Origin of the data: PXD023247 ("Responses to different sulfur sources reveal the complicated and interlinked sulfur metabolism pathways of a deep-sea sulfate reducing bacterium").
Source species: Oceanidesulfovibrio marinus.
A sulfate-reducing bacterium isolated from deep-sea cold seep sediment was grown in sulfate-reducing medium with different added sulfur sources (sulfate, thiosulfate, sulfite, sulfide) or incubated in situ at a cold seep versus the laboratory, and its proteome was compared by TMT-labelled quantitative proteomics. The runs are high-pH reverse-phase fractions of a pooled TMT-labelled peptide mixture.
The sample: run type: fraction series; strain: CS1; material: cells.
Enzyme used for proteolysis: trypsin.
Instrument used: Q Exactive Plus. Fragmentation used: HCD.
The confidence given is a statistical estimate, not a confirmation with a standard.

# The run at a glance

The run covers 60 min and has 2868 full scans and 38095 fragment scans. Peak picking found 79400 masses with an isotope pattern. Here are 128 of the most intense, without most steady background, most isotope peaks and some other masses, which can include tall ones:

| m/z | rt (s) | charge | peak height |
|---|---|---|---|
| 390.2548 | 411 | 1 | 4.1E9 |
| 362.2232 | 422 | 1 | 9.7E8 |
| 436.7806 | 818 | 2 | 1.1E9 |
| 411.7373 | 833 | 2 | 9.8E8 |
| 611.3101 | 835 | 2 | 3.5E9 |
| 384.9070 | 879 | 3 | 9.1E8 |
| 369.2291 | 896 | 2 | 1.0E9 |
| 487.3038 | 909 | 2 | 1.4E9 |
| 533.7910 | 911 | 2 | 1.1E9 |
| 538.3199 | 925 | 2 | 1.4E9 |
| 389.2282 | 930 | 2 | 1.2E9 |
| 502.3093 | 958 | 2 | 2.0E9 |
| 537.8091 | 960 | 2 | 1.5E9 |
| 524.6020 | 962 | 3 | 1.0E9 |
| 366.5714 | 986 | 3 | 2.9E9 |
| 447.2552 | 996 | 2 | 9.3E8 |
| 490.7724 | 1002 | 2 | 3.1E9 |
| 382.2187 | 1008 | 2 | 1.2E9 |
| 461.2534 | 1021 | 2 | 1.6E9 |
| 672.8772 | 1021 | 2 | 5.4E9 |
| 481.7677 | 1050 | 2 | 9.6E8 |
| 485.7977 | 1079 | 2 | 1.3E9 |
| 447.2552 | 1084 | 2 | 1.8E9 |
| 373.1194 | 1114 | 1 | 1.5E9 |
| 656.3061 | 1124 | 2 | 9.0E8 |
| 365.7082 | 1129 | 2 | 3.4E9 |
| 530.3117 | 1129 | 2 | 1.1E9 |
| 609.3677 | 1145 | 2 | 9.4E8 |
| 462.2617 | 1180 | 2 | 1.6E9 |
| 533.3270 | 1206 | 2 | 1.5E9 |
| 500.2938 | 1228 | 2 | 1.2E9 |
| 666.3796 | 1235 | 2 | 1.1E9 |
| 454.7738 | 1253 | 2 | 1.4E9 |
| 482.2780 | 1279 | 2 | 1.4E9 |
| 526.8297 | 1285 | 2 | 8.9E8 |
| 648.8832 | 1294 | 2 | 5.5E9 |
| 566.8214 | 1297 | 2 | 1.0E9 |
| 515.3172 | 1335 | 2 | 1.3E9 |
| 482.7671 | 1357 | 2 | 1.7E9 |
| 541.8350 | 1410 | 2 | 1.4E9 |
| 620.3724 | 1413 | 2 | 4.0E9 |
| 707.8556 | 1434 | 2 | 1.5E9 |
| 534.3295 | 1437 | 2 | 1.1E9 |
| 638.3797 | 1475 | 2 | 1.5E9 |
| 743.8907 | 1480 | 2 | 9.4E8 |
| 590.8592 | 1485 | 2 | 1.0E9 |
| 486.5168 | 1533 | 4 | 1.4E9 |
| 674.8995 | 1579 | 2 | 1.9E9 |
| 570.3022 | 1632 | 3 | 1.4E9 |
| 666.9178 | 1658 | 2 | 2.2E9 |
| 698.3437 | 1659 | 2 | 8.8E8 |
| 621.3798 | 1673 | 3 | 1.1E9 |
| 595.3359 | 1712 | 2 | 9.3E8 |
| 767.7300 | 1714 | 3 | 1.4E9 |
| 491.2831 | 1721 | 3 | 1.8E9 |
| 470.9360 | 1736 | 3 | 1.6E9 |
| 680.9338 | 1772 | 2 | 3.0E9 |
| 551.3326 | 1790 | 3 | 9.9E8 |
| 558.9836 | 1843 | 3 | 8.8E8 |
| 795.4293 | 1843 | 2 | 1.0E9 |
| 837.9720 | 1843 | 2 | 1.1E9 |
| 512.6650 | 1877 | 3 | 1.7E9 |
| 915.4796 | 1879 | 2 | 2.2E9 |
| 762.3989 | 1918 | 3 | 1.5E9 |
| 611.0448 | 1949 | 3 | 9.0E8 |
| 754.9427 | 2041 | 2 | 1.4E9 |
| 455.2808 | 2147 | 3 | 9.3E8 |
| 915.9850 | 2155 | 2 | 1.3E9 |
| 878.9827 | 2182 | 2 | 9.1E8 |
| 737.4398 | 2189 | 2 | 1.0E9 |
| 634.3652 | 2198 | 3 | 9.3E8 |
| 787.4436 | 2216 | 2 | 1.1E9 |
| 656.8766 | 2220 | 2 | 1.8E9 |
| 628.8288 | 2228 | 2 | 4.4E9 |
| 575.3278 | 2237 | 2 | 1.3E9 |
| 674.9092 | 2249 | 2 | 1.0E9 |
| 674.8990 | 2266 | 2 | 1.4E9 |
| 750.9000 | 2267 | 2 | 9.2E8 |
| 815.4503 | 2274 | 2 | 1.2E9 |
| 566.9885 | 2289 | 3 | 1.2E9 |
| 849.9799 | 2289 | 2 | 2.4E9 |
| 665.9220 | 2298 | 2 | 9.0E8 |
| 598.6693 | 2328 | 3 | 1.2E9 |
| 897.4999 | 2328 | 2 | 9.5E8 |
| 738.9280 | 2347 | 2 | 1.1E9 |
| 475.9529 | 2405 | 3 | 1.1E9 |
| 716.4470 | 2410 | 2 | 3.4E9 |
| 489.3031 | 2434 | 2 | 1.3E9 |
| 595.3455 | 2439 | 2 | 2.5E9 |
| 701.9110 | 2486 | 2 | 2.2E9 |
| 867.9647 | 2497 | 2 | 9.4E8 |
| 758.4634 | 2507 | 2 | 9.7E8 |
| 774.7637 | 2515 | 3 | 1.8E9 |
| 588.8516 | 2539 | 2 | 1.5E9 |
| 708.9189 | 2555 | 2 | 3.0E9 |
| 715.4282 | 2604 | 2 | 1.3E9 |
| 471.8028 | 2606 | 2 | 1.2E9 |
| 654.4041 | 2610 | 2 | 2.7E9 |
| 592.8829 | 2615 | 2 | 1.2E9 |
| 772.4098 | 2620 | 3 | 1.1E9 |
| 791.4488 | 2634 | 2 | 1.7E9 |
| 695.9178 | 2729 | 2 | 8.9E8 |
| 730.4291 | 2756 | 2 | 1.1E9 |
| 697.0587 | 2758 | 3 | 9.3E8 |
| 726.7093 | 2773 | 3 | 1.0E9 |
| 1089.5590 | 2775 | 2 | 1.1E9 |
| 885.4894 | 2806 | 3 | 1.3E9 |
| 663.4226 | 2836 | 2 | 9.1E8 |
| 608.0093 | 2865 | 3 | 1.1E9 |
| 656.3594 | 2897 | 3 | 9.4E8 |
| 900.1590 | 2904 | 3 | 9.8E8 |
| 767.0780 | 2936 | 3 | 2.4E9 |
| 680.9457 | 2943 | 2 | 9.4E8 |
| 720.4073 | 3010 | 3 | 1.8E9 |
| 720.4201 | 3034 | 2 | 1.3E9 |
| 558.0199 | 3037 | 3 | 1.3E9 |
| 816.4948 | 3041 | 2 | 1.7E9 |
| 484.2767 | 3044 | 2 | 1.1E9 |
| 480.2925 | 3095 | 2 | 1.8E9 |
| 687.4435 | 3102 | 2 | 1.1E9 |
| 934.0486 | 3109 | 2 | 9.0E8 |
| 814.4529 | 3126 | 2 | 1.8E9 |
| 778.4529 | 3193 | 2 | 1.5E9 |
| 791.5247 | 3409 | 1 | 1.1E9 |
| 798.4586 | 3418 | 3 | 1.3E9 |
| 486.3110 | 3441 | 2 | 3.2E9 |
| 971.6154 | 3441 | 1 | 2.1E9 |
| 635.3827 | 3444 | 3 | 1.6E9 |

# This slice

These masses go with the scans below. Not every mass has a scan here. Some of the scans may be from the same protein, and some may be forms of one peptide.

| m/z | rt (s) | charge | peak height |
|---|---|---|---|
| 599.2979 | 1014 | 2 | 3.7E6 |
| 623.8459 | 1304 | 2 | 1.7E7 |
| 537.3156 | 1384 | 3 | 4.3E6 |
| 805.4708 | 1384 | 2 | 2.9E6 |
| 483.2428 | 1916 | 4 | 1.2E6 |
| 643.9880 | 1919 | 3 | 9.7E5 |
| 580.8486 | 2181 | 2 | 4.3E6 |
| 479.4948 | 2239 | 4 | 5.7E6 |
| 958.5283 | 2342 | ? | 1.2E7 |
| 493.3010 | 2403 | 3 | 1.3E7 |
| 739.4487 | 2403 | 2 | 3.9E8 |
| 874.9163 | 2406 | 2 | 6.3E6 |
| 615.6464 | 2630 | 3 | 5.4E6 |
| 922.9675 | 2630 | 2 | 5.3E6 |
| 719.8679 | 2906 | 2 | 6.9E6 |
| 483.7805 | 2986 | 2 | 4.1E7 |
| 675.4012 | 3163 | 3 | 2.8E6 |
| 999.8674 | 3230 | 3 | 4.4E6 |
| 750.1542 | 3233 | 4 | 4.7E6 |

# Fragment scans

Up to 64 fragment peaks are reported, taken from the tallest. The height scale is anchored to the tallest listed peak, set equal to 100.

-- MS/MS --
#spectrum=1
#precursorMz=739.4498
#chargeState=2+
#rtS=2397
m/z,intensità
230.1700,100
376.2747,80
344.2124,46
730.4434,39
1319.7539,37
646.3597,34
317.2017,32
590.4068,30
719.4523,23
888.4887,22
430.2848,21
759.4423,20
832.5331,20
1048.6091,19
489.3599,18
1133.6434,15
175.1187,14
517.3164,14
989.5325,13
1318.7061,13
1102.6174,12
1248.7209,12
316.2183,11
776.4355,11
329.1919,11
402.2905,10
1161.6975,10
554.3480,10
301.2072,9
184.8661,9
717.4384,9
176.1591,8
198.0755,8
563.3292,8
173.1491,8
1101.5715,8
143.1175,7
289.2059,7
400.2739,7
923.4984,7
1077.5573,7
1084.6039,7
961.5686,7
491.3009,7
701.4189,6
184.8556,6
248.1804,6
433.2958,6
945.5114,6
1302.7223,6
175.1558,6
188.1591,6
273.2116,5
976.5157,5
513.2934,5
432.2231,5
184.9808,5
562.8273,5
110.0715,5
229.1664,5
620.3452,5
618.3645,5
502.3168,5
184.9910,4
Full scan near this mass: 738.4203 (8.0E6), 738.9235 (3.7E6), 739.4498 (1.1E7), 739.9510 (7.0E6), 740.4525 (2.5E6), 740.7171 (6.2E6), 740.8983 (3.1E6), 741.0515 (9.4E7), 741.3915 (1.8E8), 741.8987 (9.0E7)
First choice: [TMT6plex]-SLSEIETLK[TMT6plex] [0.99]
Protein: Tyrosine--tRNA ligase (tyrS, A0A6P1ZFN9)
Peaks accounted for: 376.27 (y1+ +K[TMT6plex]), 489.36 (y2+ +L), 590.41 (y3+ +T), 719.45 (y4+ +E), 832.53 (y5+ +I), 961.57 (y6+ +E), 1048.61 (y7+ +S), 1161.70 (y8+ +L), 317.20 (b1+ +[TMT6plex]-S), 430.28 (b2+ +L), 517.32 (b3+ +S), 646.36 (b4+ +E), 759.44 (b5+ +I), 888.49 (b6+ +E), 989.53 (b7+ +T), 1102.62 (b8+ +L), 1084.60 (b8-H2O+), 289.21 (a1+), 402.29 (a2+), 618.36 (a4+), 730.44 (prec-H2O++), 230.17 (intact tag)
Probably co-isolated: [TMT6plex]-NPLFGVEDK[TMT6plex] (2+, m/z 738.93): 491.30 (y2+), 554.35 (b3+), 620.35 (y3+), 701.42 (b4+), 776.44 (y5+), 923.50 (y6+), 1101.57 (b8+), 1133.64 (y8+)

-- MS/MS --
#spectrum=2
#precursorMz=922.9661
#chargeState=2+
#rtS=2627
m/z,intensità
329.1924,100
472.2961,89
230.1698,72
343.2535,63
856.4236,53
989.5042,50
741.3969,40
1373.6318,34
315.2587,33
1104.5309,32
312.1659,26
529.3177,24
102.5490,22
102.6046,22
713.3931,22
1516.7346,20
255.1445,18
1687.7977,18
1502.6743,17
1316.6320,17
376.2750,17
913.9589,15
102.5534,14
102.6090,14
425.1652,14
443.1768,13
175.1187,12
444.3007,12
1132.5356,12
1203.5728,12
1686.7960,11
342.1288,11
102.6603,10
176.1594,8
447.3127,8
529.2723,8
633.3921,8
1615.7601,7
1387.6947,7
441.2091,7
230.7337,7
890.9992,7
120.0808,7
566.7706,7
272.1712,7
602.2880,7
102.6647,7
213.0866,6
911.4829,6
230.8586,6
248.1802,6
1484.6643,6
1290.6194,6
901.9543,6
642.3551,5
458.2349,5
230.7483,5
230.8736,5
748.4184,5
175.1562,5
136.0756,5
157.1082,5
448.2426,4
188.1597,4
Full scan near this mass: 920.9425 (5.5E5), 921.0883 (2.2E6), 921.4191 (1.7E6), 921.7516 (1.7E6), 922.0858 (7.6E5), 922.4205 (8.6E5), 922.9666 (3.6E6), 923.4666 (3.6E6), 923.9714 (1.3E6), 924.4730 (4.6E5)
First choice: [TMT6plex]-LEGPDDFEALAEGPR [0.99]
Protein: YcaO domain-containing protein (E8L03_06430, A0ABX6NDA9)
Peaks accounted for: 175.12 (y1+ +R), 272.17 (y2+ +P), 329.19 (y3+ +G), 458.23 (y4+ +E), 529.27 (y5+ +A), 642.36 (y6+ +L), 713.39 (y7+ +A), 989.50 (y9+ +FE), 1104.53 (y10+ +D), 1373.63 (y13+ +GPD), 1502.67 (y14+ +E), 343.25 (b1+ +[TMT6plex]-L), 472.30 (b2+ +E), 529.32 (b3+ +G), 741.40 (b5+ +PD), 856.42 (b6+ +D), 1132.54 (b8+ +FE), 1203.57 (b9+ +A), 1387.69 (b11+ +LA), 1516.73 (b12+ +E), 157.11 (y1-H2O+), 255.14 (y2-NH3+), 312.17 (y3-NH3+), 441.21 (y4-NH3+), 1484.66 (y14-H2O+), 315.26 (a1+), 444.30 (a2+), 913.96 (prec-H2O++), 213.09 (int(PD)), 120.08 (F immonium), 230.17 (intact tag)

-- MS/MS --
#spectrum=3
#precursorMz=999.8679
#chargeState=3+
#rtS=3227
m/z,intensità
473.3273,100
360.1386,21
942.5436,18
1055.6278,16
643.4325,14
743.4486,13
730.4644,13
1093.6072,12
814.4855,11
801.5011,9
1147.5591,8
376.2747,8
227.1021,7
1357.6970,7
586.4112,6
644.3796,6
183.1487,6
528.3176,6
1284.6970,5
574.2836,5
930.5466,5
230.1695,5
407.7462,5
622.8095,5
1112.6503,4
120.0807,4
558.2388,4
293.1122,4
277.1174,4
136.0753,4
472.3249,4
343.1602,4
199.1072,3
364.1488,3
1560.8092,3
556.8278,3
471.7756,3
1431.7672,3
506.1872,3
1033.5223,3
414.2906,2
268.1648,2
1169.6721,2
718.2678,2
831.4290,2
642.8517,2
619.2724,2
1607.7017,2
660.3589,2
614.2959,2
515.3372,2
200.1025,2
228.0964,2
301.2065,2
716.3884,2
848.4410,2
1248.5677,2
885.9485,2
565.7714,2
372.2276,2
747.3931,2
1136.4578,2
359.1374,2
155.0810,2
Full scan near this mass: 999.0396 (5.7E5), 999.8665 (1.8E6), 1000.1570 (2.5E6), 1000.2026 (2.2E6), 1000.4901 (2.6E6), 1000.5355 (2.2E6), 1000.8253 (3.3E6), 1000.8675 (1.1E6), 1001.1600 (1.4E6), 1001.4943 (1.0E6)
First choice: [TMT6plex]-ALTEVAQLGGDFETGSVYEASGLPK[TMT6plex] [0.99]
Protein: YcaO domain-containing protein (E8L03_06430, A0ABX6NDA9)
Peaks accounted for: 376.27 (y1+ +K[TMT6plex]), 473.33 (y2+ +P), 586.41 (y3+ +L), 643.43 (y4+ +G), 730.46 (y5+ +S), 801.50 (y6+ +A), 930.55 (y7+ +E), 1093.61 (y8+ +Y), 301.21 (b1+ +[TMT6plex]-A), 414.29 (b2+ +L), 515.34 (b3+ +T), 644.38 (b4+ +E), 743.45 (b5+ +V), 814.49 (b6+ +A), 942.54 (b7+ +Q), 1055.63 (b8+ +L), 1112.65 (b9+ +G), 1169.67 (b10+ +G), 1284.70 (b11+ +D), 1431.77 (b12+ +F), 1560.81 (b13+ +E), 660.36 (y11-NH3++), 848.44 (y14-H2O++), 200.10 (int(AQ)), 268.16 (int(GLP)), 277.12 (int(FE)), 293.11 (int(YE)), 343.16 (int(LGGD)), 364.15 (int(YEA)), 120.08 (F immonium), 136.08 (Y immonium), 230.17 (intact tag)

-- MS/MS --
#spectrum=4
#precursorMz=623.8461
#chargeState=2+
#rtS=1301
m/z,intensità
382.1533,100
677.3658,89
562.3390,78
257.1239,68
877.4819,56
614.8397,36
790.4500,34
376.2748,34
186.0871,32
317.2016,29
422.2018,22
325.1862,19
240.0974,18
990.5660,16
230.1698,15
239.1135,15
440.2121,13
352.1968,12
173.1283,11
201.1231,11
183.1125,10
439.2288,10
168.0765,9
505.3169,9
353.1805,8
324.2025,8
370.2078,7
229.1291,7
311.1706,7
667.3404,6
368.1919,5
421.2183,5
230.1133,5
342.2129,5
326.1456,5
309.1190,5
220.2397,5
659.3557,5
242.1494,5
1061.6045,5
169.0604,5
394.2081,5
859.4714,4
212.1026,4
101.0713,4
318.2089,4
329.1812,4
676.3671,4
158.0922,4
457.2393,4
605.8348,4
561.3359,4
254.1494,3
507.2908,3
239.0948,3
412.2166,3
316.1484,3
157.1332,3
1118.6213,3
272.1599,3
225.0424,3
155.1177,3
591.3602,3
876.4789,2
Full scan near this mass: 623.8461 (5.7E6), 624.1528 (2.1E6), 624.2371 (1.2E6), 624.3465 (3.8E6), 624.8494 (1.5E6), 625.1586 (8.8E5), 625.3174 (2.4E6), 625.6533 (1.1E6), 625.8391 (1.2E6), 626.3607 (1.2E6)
First choice: QGALSIDGEK[TMT6plex] [0.99]
Protein: Tyrosine--tRNA ligase (tyrS, A0A6P1ZFN9)
Peaks accounted for: 376.27 (y1+ +K[TMT6plex]), 505.32 (y2+ +E), 562.34 (y3+ +G), 677.37 (y4+ +D), 790.45 (y5+ +I), 877.48 (y6+ +S), 990.57 (y7+ +L), 1061.60 (y8+ +A), 1118.62 (y9+ +G), 186.09 (b2+ +QG), 257.12 (b3+ +A), 370.21 (b4+ +L), 457.24 (b5+ +S), 659.36 (y4-H2O+), 859.47 (y6-H2O+), 168.08 (b2-H2O+), 169.06 (b2-NH3+), 239.11 (b3-H2O+), 240.10 (b3-NH3+), 352.20 (b4-H2O+), 353.18 (b4-NH3+), 439.23 (b5-H2O+), 440.21 (b5-NH3+), 667.34 (b7-H2O+), 101.07 (a1+), 158.09 (a2+), 229.13 (a3+), 342.21 (a4+), 614.84 (prec-H2O++), 173.13 (int(LS-CO)), 183.11 (int(LS-H2O)), 201.12 (int(LS)), 242.15 (int(GAL)), 254.15 (int(ALS-H2O)), 272.16 (int(ALS)), 316.15 (int(SID)), 329.18 (int(GALS)), 230.17 (intact tag)

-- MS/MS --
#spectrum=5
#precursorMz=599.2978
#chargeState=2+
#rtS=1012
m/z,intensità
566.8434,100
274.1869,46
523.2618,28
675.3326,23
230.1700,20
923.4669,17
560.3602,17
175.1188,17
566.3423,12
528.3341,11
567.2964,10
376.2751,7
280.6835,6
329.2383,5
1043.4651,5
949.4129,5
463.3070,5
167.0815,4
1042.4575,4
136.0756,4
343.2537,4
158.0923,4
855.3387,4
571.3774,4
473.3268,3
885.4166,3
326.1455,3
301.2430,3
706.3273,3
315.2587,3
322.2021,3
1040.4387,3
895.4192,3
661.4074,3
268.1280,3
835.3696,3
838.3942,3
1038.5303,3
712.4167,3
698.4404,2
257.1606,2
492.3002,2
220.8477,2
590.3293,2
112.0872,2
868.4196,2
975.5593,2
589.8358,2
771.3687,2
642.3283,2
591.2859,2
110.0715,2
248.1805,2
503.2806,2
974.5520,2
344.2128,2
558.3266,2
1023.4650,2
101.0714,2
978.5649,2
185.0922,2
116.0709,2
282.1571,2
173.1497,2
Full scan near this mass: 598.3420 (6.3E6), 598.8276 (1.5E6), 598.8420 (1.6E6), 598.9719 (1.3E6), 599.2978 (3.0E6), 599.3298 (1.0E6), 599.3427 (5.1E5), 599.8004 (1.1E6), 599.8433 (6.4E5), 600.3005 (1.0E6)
First choice: [TMT6plex]-LC[Carbamidomethyl]GDYGQR [0.99]
Protein: CRISPR-associated endoribonuclease Cas2 (cas2, A0ABX6NKV8)
Peaks accounted for: 175.12 (y1+ +R), 523.26 (y4+ +YGQ), 855.34 (y7+ +C[Carbamidomethyl]GD), 343.25 (b1+ +[TMT6plex]-L), 503.28 (b2+ +C[Carbamidomethyl]), 675.33 (b4+ +GD), 838.39 (b5+ +Y), 895.42 (b6+ +G), 158.09 (y1-NH3+), 315.26 (a1+), 101.07 (Q immonium), 112.09 (R-NH3 immonium), 136.08 (Y immonium), 230.17 (intact tag)

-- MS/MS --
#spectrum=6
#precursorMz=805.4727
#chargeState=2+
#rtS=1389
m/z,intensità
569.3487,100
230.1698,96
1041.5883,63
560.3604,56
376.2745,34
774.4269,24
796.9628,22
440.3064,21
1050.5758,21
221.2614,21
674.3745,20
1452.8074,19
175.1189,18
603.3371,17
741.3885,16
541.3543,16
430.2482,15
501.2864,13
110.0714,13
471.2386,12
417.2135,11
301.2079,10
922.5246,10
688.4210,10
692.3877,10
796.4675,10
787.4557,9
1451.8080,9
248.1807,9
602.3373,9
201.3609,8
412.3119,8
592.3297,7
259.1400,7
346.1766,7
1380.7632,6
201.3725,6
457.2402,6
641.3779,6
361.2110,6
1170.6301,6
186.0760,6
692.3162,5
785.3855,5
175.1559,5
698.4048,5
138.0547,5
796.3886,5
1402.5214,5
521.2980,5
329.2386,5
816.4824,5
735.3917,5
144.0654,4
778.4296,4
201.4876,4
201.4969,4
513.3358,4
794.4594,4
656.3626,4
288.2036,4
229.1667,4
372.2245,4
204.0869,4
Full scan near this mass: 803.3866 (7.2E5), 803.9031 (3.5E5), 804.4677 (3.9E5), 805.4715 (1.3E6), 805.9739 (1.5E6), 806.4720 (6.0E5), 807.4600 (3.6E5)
First choice: [TMT6plex]-PLEPQQQPSK[TMT6plex] [0.99]
Protein: Uncharacterized protein (DQK91_09930, A0A6P1ZKA5)
Peaks accounted for: 376.27 (y1+ +K[TMT6plex]), 560.36 (y3+ +PS), 688.42 (y4+ +Q), 816.48 (y5+ +Q), 1041.59 (y7+ +PQ), 521.30 (y7++), 1170.63 (y8+ +E), 440.31 (b2+ +[TMT6plex]-PL), 569.35 (b3+ +E), 794.46 (b5+ +PQ), 922.52 (b6+ +Q), 1050.58 (b7+ +Q), 412.31 (a2+), 541.35 (a3+), 796.47 (prec-H2O++), 796.96 (prec-NH3++), 230.17 (intact tag)

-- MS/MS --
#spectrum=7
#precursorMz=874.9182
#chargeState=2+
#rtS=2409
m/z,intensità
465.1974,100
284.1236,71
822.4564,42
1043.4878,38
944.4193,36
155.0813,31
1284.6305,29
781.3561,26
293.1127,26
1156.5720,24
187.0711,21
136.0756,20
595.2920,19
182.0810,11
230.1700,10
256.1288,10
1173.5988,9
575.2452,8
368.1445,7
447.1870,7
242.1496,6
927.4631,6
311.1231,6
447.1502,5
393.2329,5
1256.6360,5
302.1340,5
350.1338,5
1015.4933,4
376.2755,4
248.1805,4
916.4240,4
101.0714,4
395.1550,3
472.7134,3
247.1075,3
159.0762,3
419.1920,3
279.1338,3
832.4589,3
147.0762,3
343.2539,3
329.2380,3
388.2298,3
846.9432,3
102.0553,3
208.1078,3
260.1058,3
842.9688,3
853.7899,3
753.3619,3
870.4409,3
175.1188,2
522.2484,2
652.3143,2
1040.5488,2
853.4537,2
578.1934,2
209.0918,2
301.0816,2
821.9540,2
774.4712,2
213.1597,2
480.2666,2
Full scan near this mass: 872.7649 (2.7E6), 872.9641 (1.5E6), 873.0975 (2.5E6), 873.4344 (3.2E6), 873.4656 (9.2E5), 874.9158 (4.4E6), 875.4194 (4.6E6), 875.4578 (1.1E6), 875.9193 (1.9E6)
First choice: [TMT6plex]-YSDGEYVLQPGEY [0.99]
Protein: Tyrosine--tRNA ligase (tyrS, A0A6P1ZFN9)
Peaks accounted for: 182.08 (y1+ +Y), 311.12 (y2+ +E), 368.14 (y3+ +G), 465.20 (y4+ +P), 393.23 (b1+ +[TMT6plex]-Y), 480.27 (b2+ +S), 595.29 (b3+ +D), 652.31 (b4+ +G), 781.36 (b5+ +E), 944.42 (b6+ +Y), 1043.49 (b7+ +V), 1156.57 (b8+ +L), 1284.63 (b9+ +Q), 293.11 (y2-H2O+), 350.13 (y3-H2O+), 447.19 (y4-H2O+), 575.25 (y5-H2O+), 753.36 (a5+), 916.42 (a6+), 1015.49 (a7+), 1256.64 (a9+), 155.08 (int(PG)), 159.08 (int(GE-CO)), 187.07 (int(GE)), 213.16 (int(VL)), 242.15 (int(LQ)), 284.12 (int(PGE)), 101.07 (Q immonium), 102.06 (E immonium), 136.08 (Y immonium), 230.17 (intact tag)

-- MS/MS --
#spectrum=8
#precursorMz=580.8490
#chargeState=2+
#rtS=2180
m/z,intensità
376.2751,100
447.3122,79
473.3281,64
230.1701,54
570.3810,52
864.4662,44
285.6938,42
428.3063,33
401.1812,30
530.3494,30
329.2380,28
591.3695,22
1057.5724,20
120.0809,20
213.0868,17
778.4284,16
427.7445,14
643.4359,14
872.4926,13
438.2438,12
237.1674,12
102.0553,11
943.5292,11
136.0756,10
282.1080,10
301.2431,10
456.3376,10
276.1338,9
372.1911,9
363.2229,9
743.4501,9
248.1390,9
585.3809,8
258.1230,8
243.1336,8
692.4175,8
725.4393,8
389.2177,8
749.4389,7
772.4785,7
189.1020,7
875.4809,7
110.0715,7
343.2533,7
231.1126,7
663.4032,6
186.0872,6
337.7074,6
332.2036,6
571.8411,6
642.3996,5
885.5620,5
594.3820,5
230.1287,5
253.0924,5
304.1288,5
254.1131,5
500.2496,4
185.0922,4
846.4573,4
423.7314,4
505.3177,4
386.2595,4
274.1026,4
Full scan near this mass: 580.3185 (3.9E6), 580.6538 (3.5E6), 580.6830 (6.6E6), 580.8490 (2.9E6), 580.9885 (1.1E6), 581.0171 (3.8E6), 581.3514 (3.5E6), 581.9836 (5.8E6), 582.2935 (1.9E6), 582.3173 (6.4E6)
First choice: QFLELGPK[TMT6plex] [0.99]
Protein: Malonyl CoA-acyl carrier protein transacylase (E8L03_00730, A0ABX6NAB1)
Peaks accounted for: 376.28 (y1+ +K[TMT6plex]), 473.33 (y2+ +P), 530.35 (y3+ +G), 643.44 (y4+ +L), 772.48 (y5+ +E), 885.56 (y6+ +L), 276.13 (b2+ +QF), 389.22 (b3+ +L), 258.12 (b2-H2O+), 372.19 (b3-NH3+), 500.25 (b4-H2O+), 248.14 (a2+), 571.84 (prec-H2O++), 102.06 (E immonium), 120.08 (F immonium), 230.17 (intact tag)

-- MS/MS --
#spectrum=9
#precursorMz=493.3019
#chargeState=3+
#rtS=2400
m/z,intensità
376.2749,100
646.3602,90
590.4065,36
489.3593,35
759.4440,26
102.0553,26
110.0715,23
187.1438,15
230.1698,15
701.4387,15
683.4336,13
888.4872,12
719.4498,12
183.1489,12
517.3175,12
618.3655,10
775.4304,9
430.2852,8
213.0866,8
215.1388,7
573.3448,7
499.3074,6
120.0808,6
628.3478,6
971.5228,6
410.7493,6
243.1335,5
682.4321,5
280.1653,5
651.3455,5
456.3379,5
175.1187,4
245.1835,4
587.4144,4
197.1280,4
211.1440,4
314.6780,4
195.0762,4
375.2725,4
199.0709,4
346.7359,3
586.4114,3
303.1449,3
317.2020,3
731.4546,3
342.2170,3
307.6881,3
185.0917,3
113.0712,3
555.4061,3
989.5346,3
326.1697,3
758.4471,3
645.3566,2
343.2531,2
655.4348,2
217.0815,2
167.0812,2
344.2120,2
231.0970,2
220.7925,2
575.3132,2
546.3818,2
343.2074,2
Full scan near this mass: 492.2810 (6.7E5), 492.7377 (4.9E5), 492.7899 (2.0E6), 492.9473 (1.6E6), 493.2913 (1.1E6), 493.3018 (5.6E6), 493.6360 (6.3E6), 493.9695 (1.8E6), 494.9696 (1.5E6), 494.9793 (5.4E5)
Same neutral mass as scan 1, in a different charge state and at about the same time. Shared peaks include scan 1's b4+, b5+, b6+, b7+, y1+, y2+, y3+ and y4+.
First choice: [TMT6plex]-SLSEIETLK[TMT6plex] [0.99]
Protein: Tyrosine--tRNA ligase (tyrS, A0A6P1ZFN9)
Peaks accounted for: 376.27 (y1+ +K[TMT6plex]), 489.36 (y2+ +L), 245.18 (y2++), 590.41 (y3+ +T), 719.45 (y4+ +E), 317.20 (b1+ +[TMT6plex]-S), 430.29 (b2+ +L), 517.32 (b3+ +S), 646.36 (b4+ +E), 759.44 (b5+ +I), 888.49 (b6+ +E), 989.53 (b7+ +T), 701.44 (y4-H2O+), 499.31 (b3-H2O+), 628.35 (b4-H2O+), 971.52 (b7-H2O+), 618.37 (a4+), 731.45 (a5+), 187.14 (int(TL-CO)), 197.13 (int(TL-H2O)), 199.07 (int(SE-H2O)), 213.09 (int(ET-H2O)), 215.14 (int(TL)), 217.08 (int(SE)), 231.10 (int(ET)), 243.13 (int(EI)), 102.06 (E immonium), 230.17 (intact tag)

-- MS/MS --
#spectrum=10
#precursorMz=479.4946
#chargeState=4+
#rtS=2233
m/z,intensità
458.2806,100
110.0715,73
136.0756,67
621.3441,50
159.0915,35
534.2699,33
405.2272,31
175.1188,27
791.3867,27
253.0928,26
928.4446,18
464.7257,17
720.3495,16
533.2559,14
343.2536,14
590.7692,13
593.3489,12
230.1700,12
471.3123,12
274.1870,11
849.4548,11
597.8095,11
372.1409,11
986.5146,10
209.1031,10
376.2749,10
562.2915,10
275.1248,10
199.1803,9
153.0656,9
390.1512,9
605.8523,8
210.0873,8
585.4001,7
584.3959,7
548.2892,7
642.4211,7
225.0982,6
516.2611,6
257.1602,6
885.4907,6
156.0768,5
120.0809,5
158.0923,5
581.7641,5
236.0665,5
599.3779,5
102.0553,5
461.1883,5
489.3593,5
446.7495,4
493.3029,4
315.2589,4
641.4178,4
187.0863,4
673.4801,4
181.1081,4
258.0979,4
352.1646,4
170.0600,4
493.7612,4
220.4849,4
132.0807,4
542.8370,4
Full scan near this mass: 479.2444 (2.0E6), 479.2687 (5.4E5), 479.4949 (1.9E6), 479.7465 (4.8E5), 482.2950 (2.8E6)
First choice: [TMT6plex]-IDYIDHHAWEMVR via the M+1 peak [0.99]
Protein: Uncharacterized protein (DQK91_20120, A0A6P1ZAH5)
Peaks accounted for: 175.12 (y1+ +R), 274.19 (y2+ +V), 405.23 (y3+ +M), 534.27 (y4+ +E), 720.35 (y5+ +W), 791.39 (y6+ +A), 928.44 (y7+ +H), 464.73 (y7++), 533.26 (y8++ +H), 590.77 (y9++ +D), 343.25 (b1+ +[TMT6plex]-I), 458.28 (b2+ +D), 621.34 (b3+ +Y), 849.45 (b5+ +ID), 986.51 (b6+ +H), 493.76 (b6++), 562.29 (b7++ +H), 597.81 (b8++ +A), 158.09 (y1-NH3+), 257.16 (y2-NH3+), 516.26 (y4-H2O+), 352.16 (y5-NH3++), 581.76 (y9-H2O++), 315.26 (a1+), 593.35 (a3+), 181.11 (int(HA-CO)), 209.10 (int(HA)), 225.10 (int(DH-CO)), 253.09 (int(DH)), 275.12 (int(HH)), 390.15 (int(DHH)), 461.19 (int(DHHA)), 102.06 (E immonium), 110.07 (H immonium), 136.08 (Y immonium), 159.09 (W immonium), 230.17 (intact tag)

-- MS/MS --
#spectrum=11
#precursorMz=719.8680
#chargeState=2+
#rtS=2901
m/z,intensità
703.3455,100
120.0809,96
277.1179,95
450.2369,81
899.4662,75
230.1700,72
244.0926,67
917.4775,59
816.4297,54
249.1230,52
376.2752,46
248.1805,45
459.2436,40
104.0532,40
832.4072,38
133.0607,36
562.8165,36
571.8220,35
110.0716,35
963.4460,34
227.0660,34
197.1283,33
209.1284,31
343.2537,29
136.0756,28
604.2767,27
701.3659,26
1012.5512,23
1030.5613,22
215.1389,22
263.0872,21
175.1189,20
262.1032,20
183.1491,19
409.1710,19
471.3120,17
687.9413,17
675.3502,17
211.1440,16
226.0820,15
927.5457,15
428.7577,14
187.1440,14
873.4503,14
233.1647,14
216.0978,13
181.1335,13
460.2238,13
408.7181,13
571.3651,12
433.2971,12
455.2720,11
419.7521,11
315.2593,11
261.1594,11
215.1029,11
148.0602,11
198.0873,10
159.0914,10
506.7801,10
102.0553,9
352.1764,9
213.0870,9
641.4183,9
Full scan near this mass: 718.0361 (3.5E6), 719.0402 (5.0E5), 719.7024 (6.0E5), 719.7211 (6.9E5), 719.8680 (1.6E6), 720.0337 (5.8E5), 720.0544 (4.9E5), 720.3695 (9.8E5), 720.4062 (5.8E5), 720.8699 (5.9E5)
First choice: [TMT6plex]-DDSGVITIFEN [0.99]
Protein: Trypsin-like peptidase domain-containing protein (DQK91_21055, A0A6P1ZCA3)
Peaks accounted for: 133.06 (y1+ +N), 262.10 (y2+ +E), 409.17 (y3+ +F), 460.22 (b2+ +[TMT6plex]-DD), 604.28 (b4+ +SG), 703.35 (b5+ +V), 816.43 (b6+ +I), 917.48 (b7+ +T), 1030.56 (b8+ +I), 244.09 (y2-H2O+), 899.47 (b7-H2O+), 1012.55 (b8-H2O+), 675.35 (a5+), 102.06 (E immonium), 120.08 (F immonium), 230.17 (intact tag)

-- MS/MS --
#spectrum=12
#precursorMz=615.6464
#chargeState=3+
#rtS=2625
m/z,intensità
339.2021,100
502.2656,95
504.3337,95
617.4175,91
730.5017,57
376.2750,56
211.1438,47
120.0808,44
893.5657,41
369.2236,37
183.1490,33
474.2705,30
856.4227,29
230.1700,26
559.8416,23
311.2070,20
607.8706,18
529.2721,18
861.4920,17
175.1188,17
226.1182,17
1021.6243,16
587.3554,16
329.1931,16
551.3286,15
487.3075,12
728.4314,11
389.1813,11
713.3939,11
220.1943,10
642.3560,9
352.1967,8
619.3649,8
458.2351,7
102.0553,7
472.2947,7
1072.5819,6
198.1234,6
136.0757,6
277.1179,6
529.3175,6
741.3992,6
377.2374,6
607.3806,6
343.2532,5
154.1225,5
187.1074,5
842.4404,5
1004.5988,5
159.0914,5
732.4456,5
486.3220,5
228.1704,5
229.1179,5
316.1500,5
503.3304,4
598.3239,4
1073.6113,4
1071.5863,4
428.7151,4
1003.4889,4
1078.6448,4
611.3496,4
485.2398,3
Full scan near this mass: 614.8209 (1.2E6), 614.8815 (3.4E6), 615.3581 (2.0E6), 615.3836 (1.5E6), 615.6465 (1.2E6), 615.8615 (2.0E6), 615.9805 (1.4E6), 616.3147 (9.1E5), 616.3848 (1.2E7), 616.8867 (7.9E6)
Same neutral mass as scan 2, at another charge and at about the same time. The peaks in common include that scan's b5+, b6+, y1+, y3+, y4+, y5+, y6+ and y7+.
First choice: [TMT6plex]-LEGPDDFEALAEGPR [0.99]
Protein: YcaO domain-containing protein (E8L03_06430, A0ABX6NDA9)
Peaks accounted for: 175.12 (y1+ +R), 329.19 (y3+ +GP), 458.24 (y4+ +E), 529.27 (y5+ +A), 642.36 (y6+ +L), 713.39 (y7+ +A), 842.44 (y8+ +E), 343.25 (b1+ +[TMT6plex]-L), 472.29 (b2+ +E), 529.32 (b3+ +G), 741.40 (b5+ +PD), 856.42 (b6+ +D), 1003.49 (b7+ +F), 102.06 (E immonium), 120.08 (F immonium), 230.17 (intact tag)
Probably co-isolated: [TMT6plex]-FLELEPPR (2+, m/z 615.36): 369.22 (y3+), 611.35 (y5+), 619.36 (b3+), 732.45 (b4+), 861.49 (b5+)

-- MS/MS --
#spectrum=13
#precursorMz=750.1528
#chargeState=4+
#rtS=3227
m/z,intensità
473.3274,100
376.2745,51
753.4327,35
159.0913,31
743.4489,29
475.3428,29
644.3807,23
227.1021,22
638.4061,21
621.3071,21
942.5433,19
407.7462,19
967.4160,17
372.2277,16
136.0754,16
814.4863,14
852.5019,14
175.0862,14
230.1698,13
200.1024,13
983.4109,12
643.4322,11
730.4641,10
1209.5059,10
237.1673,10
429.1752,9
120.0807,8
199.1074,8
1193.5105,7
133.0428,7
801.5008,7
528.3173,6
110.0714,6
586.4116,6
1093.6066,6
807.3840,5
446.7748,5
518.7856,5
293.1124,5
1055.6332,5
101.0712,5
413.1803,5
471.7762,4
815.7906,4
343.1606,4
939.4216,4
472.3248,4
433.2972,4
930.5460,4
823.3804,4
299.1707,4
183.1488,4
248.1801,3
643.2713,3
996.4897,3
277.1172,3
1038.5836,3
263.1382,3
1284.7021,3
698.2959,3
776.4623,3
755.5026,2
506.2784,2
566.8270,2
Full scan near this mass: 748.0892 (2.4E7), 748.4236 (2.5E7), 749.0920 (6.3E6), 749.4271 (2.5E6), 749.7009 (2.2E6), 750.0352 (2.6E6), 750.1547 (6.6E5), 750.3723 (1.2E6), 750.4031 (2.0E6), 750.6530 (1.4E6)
Same neutral mass as scan 3, in a different charge state and at about the same time. The peaks in common include scan 3's y1+, y2+, y3+, y4+, y5+, y6+, y7+ and y8+.
First choice: [TMT6plex]-ALTEVAQLGGDFETGSVYEASGLPK[TMT6plex] [0.99]
Protein: YcaO domain-containing protein (E8L03_06430, A0ABX6NDA9)
Peaks accounted for: 376.27 (y1+ +K[TMT6plex]), 473.33 (y2+ +P), 237.17 (y2++), 586.41 (y3+ +L), 643.43 (y4+ +G), 730.46 (y5+ +S), 801.50 (y6+ +A), 930.55 (y7+ +E), 1093.61 (y8+ +Y), 644.38 (b4+), 743.45 (b5+ +V), 814.49 (b6+ +A), 942.54 (b7+ +Q), 1055.63 (b8+ +L), 1284.70 (b11+ +GGD), 200.10 (int(AQ)), 263.14 (int(VY)), 277.12 (int(FE)), 293.11 (int(YE)), 299.17 (int(VAQ)), 343.16 (int(LGGD)), 101.07 (Q immonium), 120.08 (F immonium), 136.08 (Y immonium), 230.17 (intact tag)

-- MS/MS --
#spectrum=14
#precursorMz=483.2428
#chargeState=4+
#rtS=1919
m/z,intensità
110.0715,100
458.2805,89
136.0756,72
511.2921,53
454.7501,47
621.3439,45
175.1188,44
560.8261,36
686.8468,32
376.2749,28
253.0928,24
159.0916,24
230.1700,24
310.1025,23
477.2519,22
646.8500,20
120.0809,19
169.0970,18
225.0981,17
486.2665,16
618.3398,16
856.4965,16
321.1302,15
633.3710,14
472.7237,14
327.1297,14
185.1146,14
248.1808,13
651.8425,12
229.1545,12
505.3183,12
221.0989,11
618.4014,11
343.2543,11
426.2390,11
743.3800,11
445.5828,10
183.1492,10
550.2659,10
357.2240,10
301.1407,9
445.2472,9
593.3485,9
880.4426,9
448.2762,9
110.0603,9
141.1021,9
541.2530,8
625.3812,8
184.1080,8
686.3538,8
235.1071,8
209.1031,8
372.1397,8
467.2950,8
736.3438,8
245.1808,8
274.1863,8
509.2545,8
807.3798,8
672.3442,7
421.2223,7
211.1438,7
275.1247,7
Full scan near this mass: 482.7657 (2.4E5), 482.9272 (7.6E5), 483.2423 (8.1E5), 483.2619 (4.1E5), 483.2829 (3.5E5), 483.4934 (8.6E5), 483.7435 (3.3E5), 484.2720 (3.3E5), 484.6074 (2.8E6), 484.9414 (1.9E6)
First choice: [TMT6plex]-IDYIDHHAWEM[Oxidation]VR [0.99]
Protein: Uncharacterized protein (DQK91_20120, A0A6P1ZAH5)
Peaks accounted for: 175.12 (y1+ +R), 274.19 (y2+ +V), 421.22 (y3+ +M[Oxidation]), 550.27 (y4+ +E), 736.34 (y5+ +W), 807.38 (y6+ +A), 472.72 (y7++ +H), 541.25 (y8++ +H), 343.25 (b1+ +[TMT6plex]-I), 458.28 (b2+ +D), 621.34 (b3+ +Y), 357.22 (y3-CH4SO+), 486.27 (y4-CH4SO+), 672.34 (y5-CH4SO+), 743.38 (y6-CH4SO+), 880.44 (y7-CH4SO+), 509.25 (y8-CH4SO++), 593.35 (a3+), 110.07 (H immonium), 136.08 (Y immonium), 159.09 (W immonium), 230.17 (intact tag)

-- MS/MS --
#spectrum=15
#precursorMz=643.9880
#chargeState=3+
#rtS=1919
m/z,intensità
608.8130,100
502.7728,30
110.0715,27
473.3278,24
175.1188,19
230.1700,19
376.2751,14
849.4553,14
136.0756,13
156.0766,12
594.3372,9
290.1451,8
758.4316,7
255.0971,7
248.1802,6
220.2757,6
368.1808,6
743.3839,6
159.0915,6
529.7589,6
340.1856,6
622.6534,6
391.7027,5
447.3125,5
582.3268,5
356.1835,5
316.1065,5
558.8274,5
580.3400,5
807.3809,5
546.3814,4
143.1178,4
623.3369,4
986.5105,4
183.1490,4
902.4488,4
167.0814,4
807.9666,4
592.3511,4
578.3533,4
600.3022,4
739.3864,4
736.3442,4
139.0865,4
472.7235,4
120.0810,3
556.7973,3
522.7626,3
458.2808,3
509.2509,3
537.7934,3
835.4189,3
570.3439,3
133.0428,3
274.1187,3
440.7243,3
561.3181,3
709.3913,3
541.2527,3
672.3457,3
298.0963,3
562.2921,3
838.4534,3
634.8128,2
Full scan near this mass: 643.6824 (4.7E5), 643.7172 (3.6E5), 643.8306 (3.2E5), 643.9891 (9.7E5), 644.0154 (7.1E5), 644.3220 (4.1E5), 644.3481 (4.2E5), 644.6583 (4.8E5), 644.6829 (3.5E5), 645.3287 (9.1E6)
Same neutral mass as scan 14, at another charge and at about the same time. The peaks in common include scan 14's b2+, y1+, y5+, y6+, y7++ and y8++.
First choice: [TMT6plex]-IDYIDHHAWEM[Oxidation]VR [0.99]
Protein: Uncharacterized protein (DQK91_20120, A0A6P1ZAH5)
Peaks accounted for: 175.12 (y1+ +R), 736.34 (y5+), 807.38 (y6+ +A), 472.72 (y7++ +H), 541.25 (y8++ +H), 458.28 (b2+ +[TMT6plex]-ID), 849.46 (b5+ +YID), 986.51 (b6+ +H), 562.29 (b7++ +H), 672.35 (y5-CH4SO+), 743.38 (y6-CH4SO+), 440.72 (y7-CH4SO++), 509.25 (y8-CH4SO++), 622.65 (prec-CH4SO+++), 110.07 (H immonium), 136.08 (Y immonium), 159.09 (W immonium), 230.17 (intact tag)

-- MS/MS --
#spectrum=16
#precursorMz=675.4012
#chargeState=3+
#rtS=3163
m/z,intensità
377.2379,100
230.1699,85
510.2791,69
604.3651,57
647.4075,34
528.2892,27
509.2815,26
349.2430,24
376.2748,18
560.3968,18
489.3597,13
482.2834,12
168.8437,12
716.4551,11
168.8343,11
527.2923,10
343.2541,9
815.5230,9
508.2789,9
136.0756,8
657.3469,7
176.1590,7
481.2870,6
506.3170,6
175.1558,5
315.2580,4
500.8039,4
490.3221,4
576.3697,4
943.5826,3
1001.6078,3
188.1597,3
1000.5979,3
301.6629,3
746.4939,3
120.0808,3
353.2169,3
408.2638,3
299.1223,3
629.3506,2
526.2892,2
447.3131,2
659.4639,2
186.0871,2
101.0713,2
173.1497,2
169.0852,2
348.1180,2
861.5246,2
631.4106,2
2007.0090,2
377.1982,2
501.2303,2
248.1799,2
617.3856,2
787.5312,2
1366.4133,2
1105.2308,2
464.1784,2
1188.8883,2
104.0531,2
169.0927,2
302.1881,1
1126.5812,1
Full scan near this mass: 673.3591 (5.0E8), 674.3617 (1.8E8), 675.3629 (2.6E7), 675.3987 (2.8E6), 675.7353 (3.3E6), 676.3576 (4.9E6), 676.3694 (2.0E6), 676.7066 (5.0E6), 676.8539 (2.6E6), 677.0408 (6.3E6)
First choice: [TMT6plex]-LYPLVQGYDSVALK[TMT6plex] [0.99]
Protein: Tyrosine--tRNA ligase (tyrS, A0A6P1ZFN9)
Peaks accounted for: 376.27 (y1+ +K[TMT6plex]), 489.36 (y2+ +L), 560.40 (y3+ +A), 659.46 (y4+ +V), 746.49 (y5+ +S), 861.52 (y6+ +D), 343.25 (b1+ +[TMT6plex]-L), 506.32 (b2+ +Y), 716.46 (b4+ +PL), 815.52 (b5+ +V), 943.58 (b6+ +Q), 1000.60 (b7+ +G), 315.26 (a1+), 787.53 (a5+), 101.07 (Q immonium), 136.08 (Y immonium), 230.17 (intact tag), 1001.61 (b7+ isotope)

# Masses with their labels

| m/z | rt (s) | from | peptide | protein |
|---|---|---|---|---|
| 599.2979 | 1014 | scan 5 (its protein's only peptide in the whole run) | [TMT6plex]-LC[Carbamidomethyl]GDYGQR | cas2 (rests on one peptide) |
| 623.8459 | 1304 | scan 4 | QGALSIDGEK[TMT6plex] | tyrS |
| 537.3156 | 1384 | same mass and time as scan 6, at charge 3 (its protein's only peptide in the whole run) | [TMT6plex]-PLEPQQQPSK[TMT6plex] | Uncharacterized protein (A0A6P1ZKA5) (rests on one peptide) |
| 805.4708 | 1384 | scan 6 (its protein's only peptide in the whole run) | [TMT6plex]-PLEPQQQPSK[TMT6plex] | Uncharacterized protein (A0A6P1ZKA5) (rests on one peptide) |
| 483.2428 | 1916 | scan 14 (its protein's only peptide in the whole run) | [TMT6plex]-IDYIDHHAWEM[Oxidation]VR | Uncharacterized protein (A0A6P1ZAH5) (rests on one peptide) |
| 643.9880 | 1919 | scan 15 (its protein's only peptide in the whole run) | [TMT6plex]-IDYIDHHAWEM[Oxidation]VR | Uncharacterized protein (A0A6P1ZAH5) (rests on one peptide) |
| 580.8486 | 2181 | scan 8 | QFLELGPK[TMT6plex] | Malonyl CoA-acyl carrier protein transacylase (A0ABX6NAB1) |
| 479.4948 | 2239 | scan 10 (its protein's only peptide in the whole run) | [TMT6plex]-IDYIDHHAWEMVR via the M+1 peak | Uncharacterized protein (A0A6P1ZAH5) (rests on one peptide) |
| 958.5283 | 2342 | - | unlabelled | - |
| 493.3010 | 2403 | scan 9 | [TMT6plex]-SLSEIETLK[TMT6plex] | tyrS |
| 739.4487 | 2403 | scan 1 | [TMT6plex]-SLSEIETLK[TMT6plex] | tyrS |
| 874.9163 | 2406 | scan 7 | [TMT6plex]-YSDGEYVLQPGEY | tyrS |
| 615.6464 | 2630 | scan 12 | [TMT6plex]-LEGPDDFEALAEGPR | YcaO domain-containing protein (A0ABX6NDA9) |
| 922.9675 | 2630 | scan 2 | [TMT6plex]-LEGPDDFEALAEGPR | YcaO domain-containing protein (A0ABX6NDA9) |
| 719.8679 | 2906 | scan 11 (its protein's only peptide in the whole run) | [TMT6plex]-DDSGVITIFEN | Trypsin-like peptidase domain-containing protein (A0A6P1ZCA3) (rests on one peptide) |
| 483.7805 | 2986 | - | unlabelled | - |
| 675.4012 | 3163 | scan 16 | [TMT6plex]-LYPLVQGYDSVALK[TMT6plex] | tyrS |
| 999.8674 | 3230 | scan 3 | [TMT6plex]-ALTEVAQLGGDFETGSVYEASGLPK[TMT6plex] | YcaO domain-containing protein (A0ABX6NDA9) |
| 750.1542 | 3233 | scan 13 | [TMT6plex]-ALTEVAQLGGDFETGSVYEASGLPK[TMT6plex] | YcaO domain-containing protein (A0ABX6NDA9) |

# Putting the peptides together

- Scans 1, 4, 7, 9 and 16: 4 peptides of Tyrosine--tRNA ligase (tyrS, A0A6P1ZFN9). These scans cover residues 161-174, 260-268 and 354-376 of its 391 residues.
- Scans 2, 3, 12 and 13: 2 peptides of YcaO domain-containing protein (E8L03_06430, A0ABX6NDA9). These scans cover residues 291-330 of its 580 residues.